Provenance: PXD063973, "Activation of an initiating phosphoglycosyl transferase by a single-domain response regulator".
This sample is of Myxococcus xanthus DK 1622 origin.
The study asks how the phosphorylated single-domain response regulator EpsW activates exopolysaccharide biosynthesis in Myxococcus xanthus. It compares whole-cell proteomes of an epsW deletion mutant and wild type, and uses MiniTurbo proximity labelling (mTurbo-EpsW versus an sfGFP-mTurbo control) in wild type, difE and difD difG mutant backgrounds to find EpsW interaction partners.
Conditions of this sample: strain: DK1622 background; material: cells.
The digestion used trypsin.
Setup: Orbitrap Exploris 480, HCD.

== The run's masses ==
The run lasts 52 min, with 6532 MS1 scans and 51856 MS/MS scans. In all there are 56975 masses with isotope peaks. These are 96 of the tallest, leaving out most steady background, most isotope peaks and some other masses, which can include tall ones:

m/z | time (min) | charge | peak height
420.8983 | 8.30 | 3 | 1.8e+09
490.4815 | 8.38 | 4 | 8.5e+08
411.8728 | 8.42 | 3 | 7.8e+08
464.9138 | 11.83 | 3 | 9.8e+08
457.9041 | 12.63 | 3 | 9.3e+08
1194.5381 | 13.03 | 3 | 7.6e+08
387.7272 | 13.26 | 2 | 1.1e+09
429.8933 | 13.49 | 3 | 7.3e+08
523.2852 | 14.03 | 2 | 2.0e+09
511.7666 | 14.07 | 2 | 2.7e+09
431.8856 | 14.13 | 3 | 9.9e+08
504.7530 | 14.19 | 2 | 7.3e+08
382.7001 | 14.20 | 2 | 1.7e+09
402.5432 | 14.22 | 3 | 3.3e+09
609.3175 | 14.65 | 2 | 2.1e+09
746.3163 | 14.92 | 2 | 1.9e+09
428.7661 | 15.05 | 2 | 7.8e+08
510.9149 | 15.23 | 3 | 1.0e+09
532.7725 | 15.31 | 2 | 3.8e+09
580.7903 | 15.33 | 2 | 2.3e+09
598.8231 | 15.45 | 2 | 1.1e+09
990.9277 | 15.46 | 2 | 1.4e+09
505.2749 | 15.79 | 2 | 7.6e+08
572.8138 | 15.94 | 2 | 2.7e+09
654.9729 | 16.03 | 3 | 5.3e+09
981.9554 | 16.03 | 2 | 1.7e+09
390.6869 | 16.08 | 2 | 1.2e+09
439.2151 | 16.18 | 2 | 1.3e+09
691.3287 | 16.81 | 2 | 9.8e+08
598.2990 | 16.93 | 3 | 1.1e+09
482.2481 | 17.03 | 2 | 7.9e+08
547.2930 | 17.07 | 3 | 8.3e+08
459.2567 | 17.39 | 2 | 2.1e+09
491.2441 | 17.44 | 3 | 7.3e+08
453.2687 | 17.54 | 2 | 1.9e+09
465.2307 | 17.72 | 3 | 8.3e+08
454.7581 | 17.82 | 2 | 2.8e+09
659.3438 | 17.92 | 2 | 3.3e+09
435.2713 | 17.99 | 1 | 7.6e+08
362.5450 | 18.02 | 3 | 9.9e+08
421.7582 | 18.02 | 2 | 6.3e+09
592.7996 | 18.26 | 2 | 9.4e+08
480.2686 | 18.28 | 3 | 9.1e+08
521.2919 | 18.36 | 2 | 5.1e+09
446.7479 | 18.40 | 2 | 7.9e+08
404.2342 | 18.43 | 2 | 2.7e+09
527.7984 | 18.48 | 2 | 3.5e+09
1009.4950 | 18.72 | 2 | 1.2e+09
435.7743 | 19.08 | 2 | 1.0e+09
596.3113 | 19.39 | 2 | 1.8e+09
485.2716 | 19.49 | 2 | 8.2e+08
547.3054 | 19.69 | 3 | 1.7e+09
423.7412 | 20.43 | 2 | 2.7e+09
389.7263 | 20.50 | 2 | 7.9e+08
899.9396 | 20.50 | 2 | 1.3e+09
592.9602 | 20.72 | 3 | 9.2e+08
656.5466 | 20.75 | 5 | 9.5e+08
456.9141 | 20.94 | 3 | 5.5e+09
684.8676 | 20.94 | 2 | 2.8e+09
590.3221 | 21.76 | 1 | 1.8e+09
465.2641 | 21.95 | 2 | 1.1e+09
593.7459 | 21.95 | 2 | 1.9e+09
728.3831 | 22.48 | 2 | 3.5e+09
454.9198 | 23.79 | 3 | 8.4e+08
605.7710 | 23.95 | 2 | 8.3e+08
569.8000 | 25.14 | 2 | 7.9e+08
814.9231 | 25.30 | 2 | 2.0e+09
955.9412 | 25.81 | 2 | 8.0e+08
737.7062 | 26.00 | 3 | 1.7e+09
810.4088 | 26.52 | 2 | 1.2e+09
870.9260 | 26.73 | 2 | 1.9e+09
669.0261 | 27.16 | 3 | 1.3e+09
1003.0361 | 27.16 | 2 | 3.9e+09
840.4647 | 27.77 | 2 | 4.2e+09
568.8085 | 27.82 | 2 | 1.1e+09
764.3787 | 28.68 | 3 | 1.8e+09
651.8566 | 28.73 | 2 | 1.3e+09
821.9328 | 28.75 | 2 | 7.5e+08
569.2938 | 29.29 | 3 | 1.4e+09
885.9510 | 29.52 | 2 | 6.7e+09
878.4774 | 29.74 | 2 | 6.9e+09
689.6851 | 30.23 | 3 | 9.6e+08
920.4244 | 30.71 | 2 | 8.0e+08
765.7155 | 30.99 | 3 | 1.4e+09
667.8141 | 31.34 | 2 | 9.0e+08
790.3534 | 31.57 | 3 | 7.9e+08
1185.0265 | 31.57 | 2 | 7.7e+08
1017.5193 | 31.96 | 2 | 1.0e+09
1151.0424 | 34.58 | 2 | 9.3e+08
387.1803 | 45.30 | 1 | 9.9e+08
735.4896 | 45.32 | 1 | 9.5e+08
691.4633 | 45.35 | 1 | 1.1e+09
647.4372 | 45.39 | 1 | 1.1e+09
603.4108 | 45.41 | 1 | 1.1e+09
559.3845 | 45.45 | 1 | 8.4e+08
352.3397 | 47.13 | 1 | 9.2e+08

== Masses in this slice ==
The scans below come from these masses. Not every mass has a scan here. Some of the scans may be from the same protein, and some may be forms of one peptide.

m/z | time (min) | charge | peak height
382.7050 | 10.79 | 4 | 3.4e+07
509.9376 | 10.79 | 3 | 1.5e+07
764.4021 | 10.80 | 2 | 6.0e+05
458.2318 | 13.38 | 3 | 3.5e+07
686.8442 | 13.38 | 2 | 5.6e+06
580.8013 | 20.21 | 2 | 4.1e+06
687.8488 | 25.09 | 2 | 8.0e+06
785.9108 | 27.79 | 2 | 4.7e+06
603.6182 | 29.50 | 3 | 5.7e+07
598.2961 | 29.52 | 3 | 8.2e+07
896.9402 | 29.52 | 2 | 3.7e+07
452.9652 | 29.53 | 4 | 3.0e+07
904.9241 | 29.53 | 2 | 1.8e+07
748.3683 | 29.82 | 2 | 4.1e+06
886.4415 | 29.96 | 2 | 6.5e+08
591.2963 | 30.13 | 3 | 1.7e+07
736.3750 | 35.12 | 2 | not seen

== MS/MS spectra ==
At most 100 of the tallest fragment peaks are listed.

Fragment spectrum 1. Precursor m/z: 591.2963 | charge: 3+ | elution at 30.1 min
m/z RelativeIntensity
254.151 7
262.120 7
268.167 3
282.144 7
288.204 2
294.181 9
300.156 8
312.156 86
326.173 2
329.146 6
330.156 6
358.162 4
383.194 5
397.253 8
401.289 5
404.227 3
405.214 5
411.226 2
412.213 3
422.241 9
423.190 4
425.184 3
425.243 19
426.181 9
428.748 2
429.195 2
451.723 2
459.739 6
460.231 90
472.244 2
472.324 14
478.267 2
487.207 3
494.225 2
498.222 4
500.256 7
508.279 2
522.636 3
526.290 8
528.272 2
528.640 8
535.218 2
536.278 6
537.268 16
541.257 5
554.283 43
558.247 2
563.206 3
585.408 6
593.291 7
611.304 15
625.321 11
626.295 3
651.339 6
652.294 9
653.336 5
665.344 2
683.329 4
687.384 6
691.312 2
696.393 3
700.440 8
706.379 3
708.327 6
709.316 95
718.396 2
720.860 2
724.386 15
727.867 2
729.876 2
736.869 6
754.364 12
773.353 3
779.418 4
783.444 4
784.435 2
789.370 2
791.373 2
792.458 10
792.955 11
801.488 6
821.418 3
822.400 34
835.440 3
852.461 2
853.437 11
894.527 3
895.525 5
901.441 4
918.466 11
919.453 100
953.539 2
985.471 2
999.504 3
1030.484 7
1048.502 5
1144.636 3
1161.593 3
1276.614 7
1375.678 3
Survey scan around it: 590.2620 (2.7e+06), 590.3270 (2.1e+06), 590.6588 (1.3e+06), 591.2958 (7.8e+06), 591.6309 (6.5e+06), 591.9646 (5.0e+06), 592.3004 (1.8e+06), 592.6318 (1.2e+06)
Labelled peaks:
268.167: int(AVP)
282.144: b3-H2O
294.181: y2
300.156: b3
312.156: int(PVD)
358.162: int(DLE)
383.194: int(PLGN[+0.9840])
404.227: y3-H2O
405.214: y3-NH3
411.226: int(VPVD)
422.241: y3
425.243: int(PVDL)
460.231: y8²⁺
478.267: b5-H2O
498.222: int(PLGN[+0.9840]D)
537.268: y4
554.283: int(PVDLE)
593.291: b6-H2O
611.304: b6
651.339: int(PVDLEP)
652.294: y5
691.312: y6-H2O
696.393: a7
706.379: b7-H2O
709.316: y6
724.386: b7
727.867: y13-H2O²⁺
736.869: y13²⁺
822.400: y7
853.437: b8
901.441: y8-H2O
919.453: y8
1030.484: y9-H2O
1048.502: y9
1276.614: y11
1375.678: y12
Assignment: EAVPVDLEPLGN[+0.9840]DQFK - confident
Source protein: Biotin/lipoic acid binding domain protein (MXAN_1110, Q1DDA3)

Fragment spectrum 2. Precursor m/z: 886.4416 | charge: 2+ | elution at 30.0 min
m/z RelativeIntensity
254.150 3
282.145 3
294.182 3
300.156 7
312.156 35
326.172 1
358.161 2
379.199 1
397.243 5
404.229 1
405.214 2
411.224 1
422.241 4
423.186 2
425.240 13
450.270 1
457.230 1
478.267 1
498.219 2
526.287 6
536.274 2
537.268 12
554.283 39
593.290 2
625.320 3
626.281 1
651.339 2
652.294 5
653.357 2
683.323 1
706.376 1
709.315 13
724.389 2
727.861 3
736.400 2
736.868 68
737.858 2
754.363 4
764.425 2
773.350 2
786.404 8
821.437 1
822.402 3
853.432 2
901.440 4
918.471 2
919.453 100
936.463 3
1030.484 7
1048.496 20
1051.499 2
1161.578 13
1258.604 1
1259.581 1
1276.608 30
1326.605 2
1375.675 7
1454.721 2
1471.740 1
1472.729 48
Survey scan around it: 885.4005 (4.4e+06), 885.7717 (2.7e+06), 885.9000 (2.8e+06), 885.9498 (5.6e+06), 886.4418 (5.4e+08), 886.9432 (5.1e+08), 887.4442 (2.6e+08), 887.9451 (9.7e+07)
Same neutral mass as scan 1, in a different charge state and at about the same time. The peaks in common include scan 1's y5, y6, y7, y8, y9, y11, y12 and y13²⁺.
Labelled peaks:
282.145: b3-H2O
294.182: y2
300.156: b3
312.156: int(PVD)
358.161: int(DLE)
379.199: b4-H2O
404.229: y3-H2O
405.214: y3-NH3
411.224: int(VPVD)
422.241: y3
425.240: int(PVDL)
457.230: int(VDLE)
478.267: b5-H2O
498.219: int(PLGN[+0.9840]D)
537.268: y4
554.283: int(PVDLE)
593.290: b6-H2O
626.281: int(PLGN[+0.9840]DQ)
651.339: int(PVDLEP)
652.294: y5
706.376: b7-H2O
709.315: y6
724.389: b7
727.861: y13-H2O²⁺
736.868: y13²⁺
786.404: y14²⁺
822.402: y7
853.432: b8
901.440: y8-H2O
919.453: y8
1030.484: y9-H2O
1048.496: y9
1161.578: y10
1258.604: y11-H2O
1259.581: y11-NH3
1276.608: y11
1375.675: y12
1454.721: y13-H2O
1472.729: y13
Assignment: EAVPVDLEPLGN[+0.9840]DQFK - confident
Source protein: Biotin/lipoic acid binding domain protein (MXAN_1110, Q1DDA3)

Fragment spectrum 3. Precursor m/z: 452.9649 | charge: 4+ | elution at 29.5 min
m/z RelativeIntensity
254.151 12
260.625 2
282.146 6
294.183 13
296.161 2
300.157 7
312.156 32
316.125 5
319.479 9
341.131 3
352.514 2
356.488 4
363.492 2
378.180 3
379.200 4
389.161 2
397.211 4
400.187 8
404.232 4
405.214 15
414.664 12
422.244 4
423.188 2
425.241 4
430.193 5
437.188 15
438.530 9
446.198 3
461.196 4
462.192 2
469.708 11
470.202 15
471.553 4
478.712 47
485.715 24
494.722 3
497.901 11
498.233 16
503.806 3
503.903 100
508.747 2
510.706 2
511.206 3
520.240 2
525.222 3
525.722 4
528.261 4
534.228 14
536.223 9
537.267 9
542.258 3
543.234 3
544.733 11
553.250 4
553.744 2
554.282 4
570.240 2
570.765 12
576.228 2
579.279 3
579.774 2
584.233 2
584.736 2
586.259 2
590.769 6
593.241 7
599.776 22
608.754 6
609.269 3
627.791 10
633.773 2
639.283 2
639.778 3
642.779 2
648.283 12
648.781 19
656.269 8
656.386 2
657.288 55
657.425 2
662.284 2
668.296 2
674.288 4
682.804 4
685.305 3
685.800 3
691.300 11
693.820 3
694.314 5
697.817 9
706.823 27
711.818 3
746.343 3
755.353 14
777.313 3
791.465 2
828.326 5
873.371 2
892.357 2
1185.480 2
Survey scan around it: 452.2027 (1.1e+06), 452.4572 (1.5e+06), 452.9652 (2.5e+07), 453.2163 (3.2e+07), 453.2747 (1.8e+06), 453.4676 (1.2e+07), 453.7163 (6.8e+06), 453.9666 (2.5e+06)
Labelled peaks: no ion series assigned
Assignment: unknown

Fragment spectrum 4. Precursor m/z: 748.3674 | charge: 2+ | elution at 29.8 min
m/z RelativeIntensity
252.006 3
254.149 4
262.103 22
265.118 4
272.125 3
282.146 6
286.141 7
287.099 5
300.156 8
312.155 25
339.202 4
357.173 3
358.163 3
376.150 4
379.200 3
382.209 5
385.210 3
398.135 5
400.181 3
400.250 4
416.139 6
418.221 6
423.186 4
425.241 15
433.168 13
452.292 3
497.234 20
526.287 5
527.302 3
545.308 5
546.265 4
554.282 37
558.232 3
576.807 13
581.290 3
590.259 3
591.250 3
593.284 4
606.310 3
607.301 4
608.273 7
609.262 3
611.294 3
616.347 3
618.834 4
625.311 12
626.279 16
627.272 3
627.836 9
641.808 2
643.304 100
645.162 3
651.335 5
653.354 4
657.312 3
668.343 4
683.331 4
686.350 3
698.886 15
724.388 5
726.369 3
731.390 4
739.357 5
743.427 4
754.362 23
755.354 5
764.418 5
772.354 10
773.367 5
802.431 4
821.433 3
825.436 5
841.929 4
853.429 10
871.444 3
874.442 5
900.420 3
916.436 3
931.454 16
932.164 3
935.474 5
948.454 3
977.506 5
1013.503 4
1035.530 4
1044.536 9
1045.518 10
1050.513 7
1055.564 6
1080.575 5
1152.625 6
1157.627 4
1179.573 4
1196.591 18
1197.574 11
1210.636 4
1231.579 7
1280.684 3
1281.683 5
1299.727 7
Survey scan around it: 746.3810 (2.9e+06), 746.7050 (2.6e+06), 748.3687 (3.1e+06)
Relative to scan 1, this peptide measures about 276.15 Da lighter. Shared peaks include scan 1's b3, b7 and b8. Moved by the same mass: scan 1's y5 to 376.150 (y3 here), y6 to 433.168 (y4 here), y8 to 643.304 (y6 here), y9 to 772.354 (y7 here).
Labelled peaks:
262.103: y2
282.146: b3-H2O
287.099: int(GND)
300.156: b3
312.155: int(PVD)
358.163: int(DLE)
376.150: y3
379.200: b4-H2O
382.209: int(PLGN)
400.181: int(LGND)
416.139: y4-NH3
425.241: int(PVDL)
433.168: y4
497.234: int(PLGND)
554.282: int(PVDLE)
626.279: y6-NH3
643.304: y6
651.335: int(PVDLEP)
724.388: b7
739.357: precursor-H2O²⁺
772.354: y7
825.436: a8
853.429: b8
1196.591: y11
Assignment: EAVPVDLEPLGNDQ - confident
Source protein: Biotin/lipoic acid binding domain protein (MXAN_1110, Q1DDA3)

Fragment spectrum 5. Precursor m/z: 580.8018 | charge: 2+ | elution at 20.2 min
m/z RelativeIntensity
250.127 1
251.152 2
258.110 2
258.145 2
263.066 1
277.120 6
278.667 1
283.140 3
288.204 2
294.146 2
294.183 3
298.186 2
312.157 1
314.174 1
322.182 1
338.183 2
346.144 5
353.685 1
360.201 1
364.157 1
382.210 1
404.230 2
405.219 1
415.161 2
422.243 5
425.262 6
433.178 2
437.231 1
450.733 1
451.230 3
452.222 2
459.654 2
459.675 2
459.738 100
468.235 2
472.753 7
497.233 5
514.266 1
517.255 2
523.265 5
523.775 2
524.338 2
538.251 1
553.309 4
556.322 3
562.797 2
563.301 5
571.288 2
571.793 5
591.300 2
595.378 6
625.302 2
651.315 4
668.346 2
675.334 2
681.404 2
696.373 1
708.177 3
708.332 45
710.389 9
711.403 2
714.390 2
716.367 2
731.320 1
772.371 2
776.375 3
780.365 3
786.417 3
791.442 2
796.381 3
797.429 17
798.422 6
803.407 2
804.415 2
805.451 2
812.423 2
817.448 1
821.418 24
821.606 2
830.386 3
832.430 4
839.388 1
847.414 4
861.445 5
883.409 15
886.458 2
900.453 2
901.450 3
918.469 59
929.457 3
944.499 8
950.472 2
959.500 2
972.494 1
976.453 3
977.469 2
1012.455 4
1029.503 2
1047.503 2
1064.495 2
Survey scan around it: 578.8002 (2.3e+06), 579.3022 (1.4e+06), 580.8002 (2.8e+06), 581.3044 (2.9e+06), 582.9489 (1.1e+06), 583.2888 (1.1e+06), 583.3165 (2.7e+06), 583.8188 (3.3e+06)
Labelled peaks:
294.183: y2
322.182: b3-H2O
382.210: int(PLGN)
404.230: y3-H2O
405.219: y3-NH3
415.161: int(GNDQ)
422.243: y3
450.733: y8-H2O²⁺
451.230: y8-NH3²⁺
459.738: y8²⁺
497.233: int(PLGND)
571.793: precursor-H2O²⁺
651.315: y5
708.332: y6
803.407: y7-H2O
821.418: y7
900.453: y8-H2O
901.450: y8-NH3
918.469: y8
1029.503: y9-H2O
1047.503: y9
Assignment: LEPLGNDQFK - confident
Source protein: Biotin/lipoic acid binding domain protein (MXAN_1110, Q1DDA3)

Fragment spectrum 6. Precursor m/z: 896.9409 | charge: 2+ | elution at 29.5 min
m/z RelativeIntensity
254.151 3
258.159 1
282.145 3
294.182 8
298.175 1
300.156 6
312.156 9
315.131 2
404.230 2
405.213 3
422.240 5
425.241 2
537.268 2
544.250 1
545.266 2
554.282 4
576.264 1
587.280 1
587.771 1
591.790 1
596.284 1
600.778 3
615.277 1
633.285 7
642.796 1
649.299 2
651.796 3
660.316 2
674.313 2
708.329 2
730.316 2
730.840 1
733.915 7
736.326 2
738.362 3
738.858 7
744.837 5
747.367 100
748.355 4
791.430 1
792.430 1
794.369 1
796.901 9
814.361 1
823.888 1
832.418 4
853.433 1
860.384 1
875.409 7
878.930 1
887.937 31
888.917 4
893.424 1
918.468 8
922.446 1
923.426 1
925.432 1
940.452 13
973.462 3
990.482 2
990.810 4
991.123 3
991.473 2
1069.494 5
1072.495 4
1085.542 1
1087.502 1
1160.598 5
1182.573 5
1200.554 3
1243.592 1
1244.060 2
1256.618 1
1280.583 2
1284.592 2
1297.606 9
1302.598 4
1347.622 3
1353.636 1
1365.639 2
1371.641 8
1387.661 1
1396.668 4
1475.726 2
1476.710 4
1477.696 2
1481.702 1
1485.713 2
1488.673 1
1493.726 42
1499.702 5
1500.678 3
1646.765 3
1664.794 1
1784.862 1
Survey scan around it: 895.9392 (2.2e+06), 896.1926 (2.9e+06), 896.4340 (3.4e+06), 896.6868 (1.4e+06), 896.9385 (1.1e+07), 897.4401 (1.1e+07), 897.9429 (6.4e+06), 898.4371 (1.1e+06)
Relative to scan 2, this peptide measures about 21.00 Da heavier. The peaks in common include scan 2's b3, y2, y3 and y4. Moved by the same mass, divided by the ion's charge: scan 2's y11 to 1297.606, y12 to 1396.668, y13 to 1493.726, y13²⁺ to 747.367, y14²⁺ to 796.901.
Labelled peaks:
282.145: b3-H2O
294.182: y2
300.156: b3
404.230: y3-H2O
405.213: y3-NH3
422.240: y3
537.268: y4
576.264: int(PVD[+21.9819]LE)
615.277: b6-H2O
633.285: b6
649.299: y11²⁺
708.329: y6
738.362: y13-H2O²⁺
738.858: y13-NH3²⁺
747.367: y13²⁺
796.901: y14²⁺
832.418: y15²⁺
875.409: b8
887.937: precursor-H2O²⁺
918.468: y8
1085.542: b10
1160.598: y10
1256.618: b12
1280.583: y11-NH3
1297.606: y11
1353.636: b13-H2O
1371.641: b13
1396.668: y12
1475.726: y13-H2O
1476.710: y13-NH3
1481.702: b14-H2O
1493.726: y13
1499.702: b14
1646.765: b15
Assignment: EAVPVDLEPLGNDQFK plus a sodium ion in place of a proton (+21.982 Da), site not determined - probable
Source protein: Biotin/lipoic acid binding domain protein (MXAN_1110, Q1DDA3)

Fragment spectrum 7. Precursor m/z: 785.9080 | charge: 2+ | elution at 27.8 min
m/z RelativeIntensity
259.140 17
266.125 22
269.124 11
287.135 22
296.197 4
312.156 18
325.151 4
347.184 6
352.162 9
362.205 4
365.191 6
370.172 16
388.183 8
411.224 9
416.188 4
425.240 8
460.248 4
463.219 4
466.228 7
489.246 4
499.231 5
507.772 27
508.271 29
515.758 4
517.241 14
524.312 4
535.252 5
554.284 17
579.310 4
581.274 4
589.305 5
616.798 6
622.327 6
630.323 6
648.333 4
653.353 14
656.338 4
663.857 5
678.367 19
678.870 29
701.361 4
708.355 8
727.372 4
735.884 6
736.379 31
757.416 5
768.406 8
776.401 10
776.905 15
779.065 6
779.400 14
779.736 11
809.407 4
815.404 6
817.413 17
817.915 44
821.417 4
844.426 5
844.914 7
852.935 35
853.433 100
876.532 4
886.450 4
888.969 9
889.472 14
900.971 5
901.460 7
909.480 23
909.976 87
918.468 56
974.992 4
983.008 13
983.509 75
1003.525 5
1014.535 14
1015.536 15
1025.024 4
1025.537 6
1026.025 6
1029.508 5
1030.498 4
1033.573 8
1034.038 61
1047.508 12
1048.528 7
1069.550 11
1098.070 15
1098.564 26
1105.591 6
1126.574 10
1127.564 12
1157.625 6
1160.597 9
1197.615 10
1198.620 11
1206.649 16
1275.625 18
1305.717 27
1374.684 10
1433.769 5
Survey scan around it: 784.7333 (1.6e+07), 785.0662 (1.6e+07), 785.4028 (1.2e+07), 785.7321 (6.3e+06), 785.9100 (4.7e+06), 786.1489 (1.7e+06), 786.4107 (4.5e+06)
Relative to scan 5, this peptide measures about 410.21 Da heavier. The peaks in common include scan 5's y7, y8 and y9.
Labelled peaks:
296.197: b3
411.224: b4
524.312: b5
653.353: b6
727.372: y13-H2O²⁺
736.379: y13²⁺
776.905: precursor-H2O²⁺
821.417: y7
918.468: y8
1029.508: y9-H2O
1030.498: y9-NH3
1047.508: y9
1160.597: y10
1275.625: y11
1374.684: y12
Assignment: VPVDLEPLGNDQFK - probable
Source protein: Biotin/lipoic acid binding domain protein (MXAN_1110, Q1DDA3)

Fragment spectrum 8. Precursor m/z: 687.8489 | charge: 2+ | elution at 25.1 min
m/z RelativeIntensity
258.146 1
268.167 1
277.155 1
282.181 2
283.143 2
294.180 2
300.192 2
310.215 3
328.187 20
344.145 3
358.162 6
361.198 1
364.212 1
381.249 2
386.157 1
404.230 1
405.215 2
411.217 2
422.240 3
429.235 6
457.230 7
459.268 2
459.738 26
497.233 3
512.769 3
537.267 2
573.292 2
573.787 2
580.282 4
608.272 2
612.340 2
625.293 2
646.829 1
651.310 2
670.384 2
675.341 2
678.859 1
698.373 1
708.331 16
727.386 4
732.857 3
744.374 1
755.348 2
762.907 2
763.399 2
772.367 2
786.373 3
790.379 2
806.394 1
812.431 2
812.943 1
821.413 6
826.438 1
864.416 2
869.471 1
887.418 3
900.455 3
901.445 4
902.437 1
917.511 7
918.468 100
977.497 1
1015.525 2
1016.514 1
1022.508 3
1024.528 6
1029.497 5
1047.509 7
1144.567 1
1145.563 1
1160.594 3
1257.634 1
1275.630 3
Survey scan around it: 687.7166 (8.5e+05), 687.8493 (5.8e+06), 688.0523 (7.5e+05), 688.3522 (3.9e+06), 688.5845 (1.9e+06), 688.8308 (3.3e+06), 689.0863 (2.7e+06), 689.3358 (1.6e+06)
Against scan 7, this peptide measures about 196.12 Da lighter. Shared peaks include scan 7's y7, y8, y9, y10 and y11. Shifted by that mass: scan 7's b5 to 328.187 (b3 here), b6 to 457.230 (b4 here).
Labelled peaks:
268.167: int(PLG)
277.155: y2-NH3
294.180: y2
300.192: a3
328.187: b3
358.162: int(DLE)
404.230: y3-H2O
405.215: y3-NH3
422.240: y3
429.235: a4
457.230: b4
459.738: y8²⁺
497.233: int(PLGND)
537.267: y4
625.293: int(PLGNDQ)
651.310: y5
708.331: y6
821.413: y7
900.455: y8-H2O
901.445: y8-NH3
918.468: y8
1029.497: y9-H2O
1047.509: y9
1160.594: y10
1275.630: y11
Assignment: VDLEPLGNDQFK - confident
Source protein: Biotin/lipoic acid binding domain protein (MXAN_1110, Q1DDA3)

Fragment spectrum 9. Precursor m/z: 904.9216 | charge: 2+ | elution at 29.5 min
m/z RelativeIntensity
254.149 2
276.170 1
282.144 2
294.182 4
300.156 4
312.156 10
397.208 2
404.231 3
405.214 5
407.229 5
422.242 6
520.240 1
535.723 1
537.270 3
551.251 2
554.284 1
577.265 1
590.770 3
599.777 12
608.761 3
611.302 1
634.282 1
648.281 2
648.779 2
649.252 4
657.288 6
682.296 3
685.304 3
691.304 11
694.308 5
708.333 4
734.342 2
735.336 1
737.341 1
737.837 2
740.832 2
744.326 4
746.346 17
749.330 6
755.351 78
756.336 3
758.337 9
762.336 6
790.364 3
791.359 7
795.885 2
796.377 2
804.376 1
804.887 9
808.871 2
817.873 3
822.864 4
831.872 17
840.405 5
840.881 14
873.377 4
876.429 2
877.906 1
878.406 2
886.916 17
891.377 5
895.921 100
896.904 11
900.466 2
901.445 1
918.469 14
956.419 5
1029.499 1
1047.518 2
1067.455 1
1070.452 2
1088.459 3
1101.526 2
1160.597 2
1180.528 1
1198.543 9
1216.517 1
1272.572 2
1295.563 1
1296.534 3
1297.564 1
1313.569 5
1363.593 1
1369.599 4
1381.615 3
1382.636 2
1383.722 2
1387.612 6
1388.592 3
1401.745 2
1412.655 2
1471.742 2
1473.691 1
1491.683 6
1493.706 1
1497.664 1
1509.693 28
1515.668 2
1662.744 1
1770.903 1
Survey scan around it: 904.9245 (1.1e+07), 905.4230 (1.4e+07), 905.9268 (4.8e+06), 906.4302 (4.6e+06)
Against scan 6, the neutral mass is about 15.96 Da heavier. Recurring here: that scan's b3, y2, y3, y4, y6, y8 and y10. Shifted by that mass: scan 6's b6 to 649.252, b8 to 891.377, b10 to 1101.526, b12 to 1272.572, b13 to 1387.612.
Labelled peaks:
276.170: y2-H2O
282.144: b3-H2O
294.182: y2
300.156: b3
397.208: b4
404.231: y3-H2O
405.214: y3-NH3
422.242: y3
520.240: y4-NH3
537.270: y4
634.282: y5-NH3
648.281: y11-H2O²⁺
648.779: y11-NH3²⁺
649.252: b6
657.288: y11²⁺
691.304: y6-NH3
708.333: y6
734.342: a7
744.326: b7-H2O
746.346: y13-H2O²⁺
755.351: y13²⁺
762.336: b7
795.885: y14-H2O²⁺
796.377: y14-NH3²⁺
804.887: y14²⁺
840.405: y15²⁺
873.377: b8-H2O
891.377: b8
895.921: precursor-H2O²⁺
900.466: y8-H2O
901.445: y8-NH3
918.469: y8
1029.499: y9-H2O
1047.518: y9
1101.526: b10
1160.597: y10
1272.572: b12
1295.563: y11-H2O
1296.534: y11-NH3
1313.569: y11
1369.599: b13-H2O
1387.612: b13
1412.655: y12
1491.683: y13-H2O
1497.664: b14-H2O
1509.693: y13
1515.668: b14
1662.744: b15
Assignment: EAVPVDLEPLGNDQFK plus a calcium ion in place of two protons (+37.947 Da), site not determined - probable
Source protein: Biotin/lipoic acid binding domain protein (MXAN_1110, Q1DDA3)

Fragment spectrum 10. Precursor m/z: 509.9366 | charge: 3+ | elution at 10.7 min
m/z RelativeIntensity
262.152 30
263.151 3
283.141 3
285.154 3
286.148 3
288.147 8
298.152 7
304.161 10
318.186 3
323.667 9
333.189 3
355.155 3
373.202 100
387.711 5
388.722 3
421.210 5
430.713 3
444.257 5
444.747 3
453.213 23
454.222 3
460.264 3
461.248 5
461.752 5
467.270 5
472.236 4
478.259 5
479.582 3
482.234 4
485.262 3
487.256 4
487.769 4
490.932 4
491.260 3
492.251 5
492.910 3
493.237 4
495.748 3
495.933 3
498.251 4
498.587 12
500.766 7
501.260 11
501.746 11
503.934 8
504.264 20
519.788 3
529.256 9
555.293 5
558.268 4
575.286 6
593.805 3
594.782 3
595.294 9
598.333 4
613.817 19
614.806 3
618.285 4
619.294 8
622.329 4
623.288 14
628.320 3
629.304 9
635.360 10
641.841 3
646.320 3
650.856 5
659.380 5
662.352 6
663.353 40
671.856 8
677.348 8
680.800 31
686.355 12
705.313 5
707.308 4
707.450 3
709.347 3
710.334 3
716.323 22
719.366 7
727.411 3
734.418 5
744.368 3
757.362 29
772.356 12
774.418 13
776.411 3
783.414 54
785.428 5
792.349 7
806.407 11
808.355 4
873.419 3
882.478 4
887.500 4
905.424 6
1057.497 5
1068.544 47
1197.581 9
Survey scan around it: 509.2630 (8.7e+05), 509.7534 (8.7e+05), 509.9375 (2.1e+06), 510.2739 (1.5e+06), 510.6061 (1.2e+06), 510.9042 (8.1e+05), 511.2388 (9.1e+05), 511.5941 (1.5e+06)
Labelled peaks:
285.154: b3
286.148: int(ER)
288.147: y4²⁺
323.667: y5²⁺
373.202: y6²⁺
430.713: y7²⁺
460.264: y3
478.259: y8-H2O²⁺
487.256: y8²⁺
490.932: y12³⁺
503.934: precursor-H2O³⁺
504.264: precursor-NH3³⁺
555.293: b5
558.268: y4-NH3
575.286: y4
613.817: y10-NH3²⁺
622.329: y10²⁺
628.320: y5-H2O
629.304: y5-NH3
646.320: y5
663.353: y11-NH3²⁺
671.856: y11²⁺
677.348: b12²⁺
783.414: b7
882.478: b8
1068.544: b10
1197.581: b11
Assignment: GQVNRIDVADERR - confident
Source protein: Biotin/lipoic acid binding domain protein (MXAN_1110, Q1DDA3)

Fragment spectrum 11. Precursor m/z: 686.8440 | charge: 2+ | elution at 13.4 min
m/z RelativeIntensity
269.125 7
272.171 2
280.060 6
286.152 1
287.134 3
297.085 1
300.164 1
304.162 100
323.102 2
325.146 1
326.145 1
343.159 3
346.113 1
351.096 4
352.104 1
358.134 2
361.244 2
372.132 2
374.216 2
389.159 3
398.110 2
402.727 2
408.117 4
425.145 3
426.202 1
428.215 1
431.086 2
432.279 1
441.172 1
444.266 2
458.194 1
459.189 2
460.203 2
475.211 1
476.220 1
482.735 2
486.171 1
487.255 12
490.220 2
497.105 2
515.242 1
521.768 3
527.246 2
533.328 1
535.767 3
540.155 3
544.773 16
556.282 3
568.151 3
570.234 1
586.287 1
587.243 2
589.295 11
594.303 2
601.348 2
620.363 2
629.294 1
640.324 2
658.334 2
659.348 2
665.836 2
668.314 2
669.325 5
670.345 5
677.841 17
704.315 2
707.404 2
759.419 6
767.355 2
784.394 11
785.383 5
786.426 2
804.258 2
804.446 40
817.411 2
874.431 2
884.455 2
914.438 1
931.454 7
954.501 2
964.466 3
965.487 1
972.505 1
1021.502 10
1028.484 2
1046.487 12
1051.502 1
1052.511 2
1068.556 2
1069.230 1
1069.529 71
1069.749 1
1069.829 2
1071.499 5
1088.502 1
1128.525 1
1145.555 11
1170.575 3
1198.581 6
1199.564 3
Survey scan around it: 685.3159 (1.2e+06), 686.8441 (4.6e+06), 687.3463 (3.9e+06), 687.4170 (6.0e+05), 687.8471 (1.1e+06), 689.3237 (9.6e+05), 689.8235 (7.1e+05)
Labelled peaks:
286.152: y2-H2O
287.134: y2-NH3
304.162: y2
343.159: int(QVN[+0.9840])
487.255: y8²⁺
490.220: y4
535.767: y9-H2O²⁺
544.773: y9²⁺
556.282: b5
589.295: y5
594.303: y10²⁺
658.334: y11²⁺
677.841: precursor-H2O²⁺
704.315: y6
767.355: b7-NH3
784.394: b7
817.411: y7
954.501: b9
1051.502: b10-H2O
1052.511: b10-NH3
1069.529: b10
1071.499: y9-NH3
1170.575: y10-NH3
1198.581: b11
Assignment: GQVN[+0.9840]RIDVADER - confident
Source protein: Biotin/lipoic acid binding domain protein (MXAN_1110, Q1DDA3)

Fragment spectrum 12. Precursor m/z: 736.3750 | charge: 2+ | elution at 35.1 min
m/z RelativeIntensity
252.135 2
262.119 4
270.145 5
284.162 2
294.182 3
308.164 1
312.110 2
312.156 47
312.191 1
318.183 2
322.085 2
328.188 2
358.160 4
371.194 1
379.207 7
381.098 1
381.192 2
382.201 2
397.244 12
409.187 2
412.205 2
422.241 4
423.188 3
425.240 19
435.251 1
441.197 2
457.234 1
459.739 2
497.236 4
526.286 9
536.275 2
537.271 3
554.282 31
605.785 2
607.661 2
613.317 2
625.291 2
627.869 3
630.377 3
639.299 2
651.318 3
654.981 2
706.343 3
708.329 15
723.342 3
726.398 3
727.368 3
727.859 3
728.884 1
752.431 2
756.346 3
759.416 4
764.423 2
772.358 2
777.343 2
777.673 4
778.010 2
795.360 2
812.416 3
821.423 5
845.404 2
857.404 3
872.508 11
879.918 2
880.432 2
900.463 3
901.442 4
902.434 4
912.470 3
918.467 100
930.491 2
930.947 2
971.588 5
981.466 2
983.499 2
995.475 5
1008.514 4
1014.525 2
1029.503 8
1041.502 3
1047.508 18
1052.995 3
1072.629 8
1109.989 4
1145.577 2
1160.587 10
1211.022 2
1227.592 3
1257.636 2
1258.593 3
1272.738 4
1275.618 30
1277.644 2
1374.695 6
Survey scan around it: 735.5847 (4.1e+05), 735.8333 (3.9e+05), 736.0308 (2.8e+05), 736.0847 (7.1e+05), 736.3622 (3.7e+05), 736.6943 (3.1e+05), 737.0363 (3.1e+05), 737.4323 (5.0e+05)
Relative to scan 8, the neutral mass is about 97.05 Da heavier. The peaks in common include scan 8's y5, y6, y7, y8, y8²⁺, y9, y10 and y11. Shifted by that mass: that scan's b3 to 425.240 (b4 here), b4 to 554.282 (b5 here).
Labelled peaks:
284.162: a3
294.182: y2
312.156: b3
328.188: int(VDL)
358.160: int(DLE)
397.244: a4
422.241: y3
425.240: b4
459.739: y8²⁺
497.236: int(PLGND)
526.286: a5
536.275: b5-H2O
537.271: y4
554.282: b5
625.291: int(PLGNDQ)
651.318: y5
708.329: y6
727.368: precursor-H2O²⁺
727.859: precursor-NH3²⁺
764.423: b7
821.423: y7
900.463: y8-H2O
901.442: y8-NH3
918.467: y8
1029.503: y9-H2O
1047.508: y9
1160.587: y10
1257.636: y11-H2O
1258.593: y11-NH3
1275.618: y11
1374.695: y12
Assignment: PVDLEPLGNDQFK - confident
Source protein: Biotin/lipoic acid binding domain protein (MXAN_1110, Q1DDA3)

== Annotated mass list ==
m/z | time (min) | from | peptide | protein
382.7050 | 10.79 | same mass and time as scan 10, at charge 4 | GQVNRIDVADERR | Biotin/lipoic acid binding domain protein (Q1DDA3)
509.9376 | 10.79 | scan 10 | GQVNRIDVADERR | Biotin/lipoic acid binding domain protein (Q1DDA3)
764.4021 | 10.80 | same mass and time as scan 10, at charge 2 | GQVNRIDVADERR | Biotin/lipoic acid binding domain protein (Q1DDA3)
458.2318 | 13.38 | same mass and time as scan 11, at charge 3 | GQVN[+0.9840]RIDVADER | Biotin/lipoic acid binding domain protein (Q1DDA3)
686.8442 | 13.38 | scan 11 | GQVN[+0.9840]RIDVADER | Biotin/lipoic acid binding domain protein (Q1DDA3)
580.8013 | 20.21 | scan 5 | LEPLGNDQFK | Biotin/lipoic acid binding domain protein (Q1DDA3)
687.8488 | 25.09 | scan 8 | VDLEPLGNDQFK | Biotin/lipoic acid binding domain protein (Q1DDA3)
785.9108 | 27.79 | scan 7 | VPVDLEPLGNDQFK | Biotin/lipoic acid binding domain protein (Q1DDA3)
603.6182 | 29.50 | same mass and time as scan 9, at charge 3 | EAVPVDLEPLGNDQFK with a calcium ion in place of two protons (+37.947 Da) (unlocalised) | Biotin/lipoic acid binding domain protein (Q1DDA3)
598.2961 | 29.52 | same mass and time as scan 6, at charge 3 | EAVPVDLEPLGNDQFK and a sodium ion in place of a proton (+21.982 Da), position not fixed by the fragments | Biotin/lipoic acid binding domain protein (Q1DDA3)
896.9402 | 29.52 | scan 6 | EAVPVDLEPLGNDQFK plus a sodium ion in place of a proton (+21.982 Da), site not determined | Biotin/lipoic acid binding domain protein (Q1DDA3)
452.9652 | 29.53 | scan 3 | unassigned | -
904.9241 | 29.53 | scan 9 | EAVPVDLEPLGNDQFK + a calcium ion in place of two protons (+37.947 Da) (site open) | Biotin/lipoic acid binding domain protein (Q1DDA3)
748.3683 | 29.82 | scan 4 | EAVPVDLEPLGNDQ | Biotin/lipoic acid binding domain protein (Q1DDA3)
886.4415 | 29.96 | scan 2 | EAVPVDLEPLGN[+0.9840]DQFK | Biotin/lipoic acid binding domain protein (Q1DDA3)
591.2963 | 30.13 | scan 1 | EAVPVDLEPLGN[+0.9840]DQFK | Biotin/lipoic acid binding domain protein (Q1DDA3)
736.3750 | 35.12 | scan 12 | PVDLEPLGNDQFK | Biotin/lipoic acid binding domain protein (Q1DDA3)

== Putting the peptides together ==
- Scans 1, 2, 4, 5, 6, 7, 8, 9, 10, 11 and 12: 8 peptides of Biotin/lipoic acid binding domain protein (MXAN_1110, Q1DDA3). These scans cover residues 12-27 and 73-85 of its 169 residues.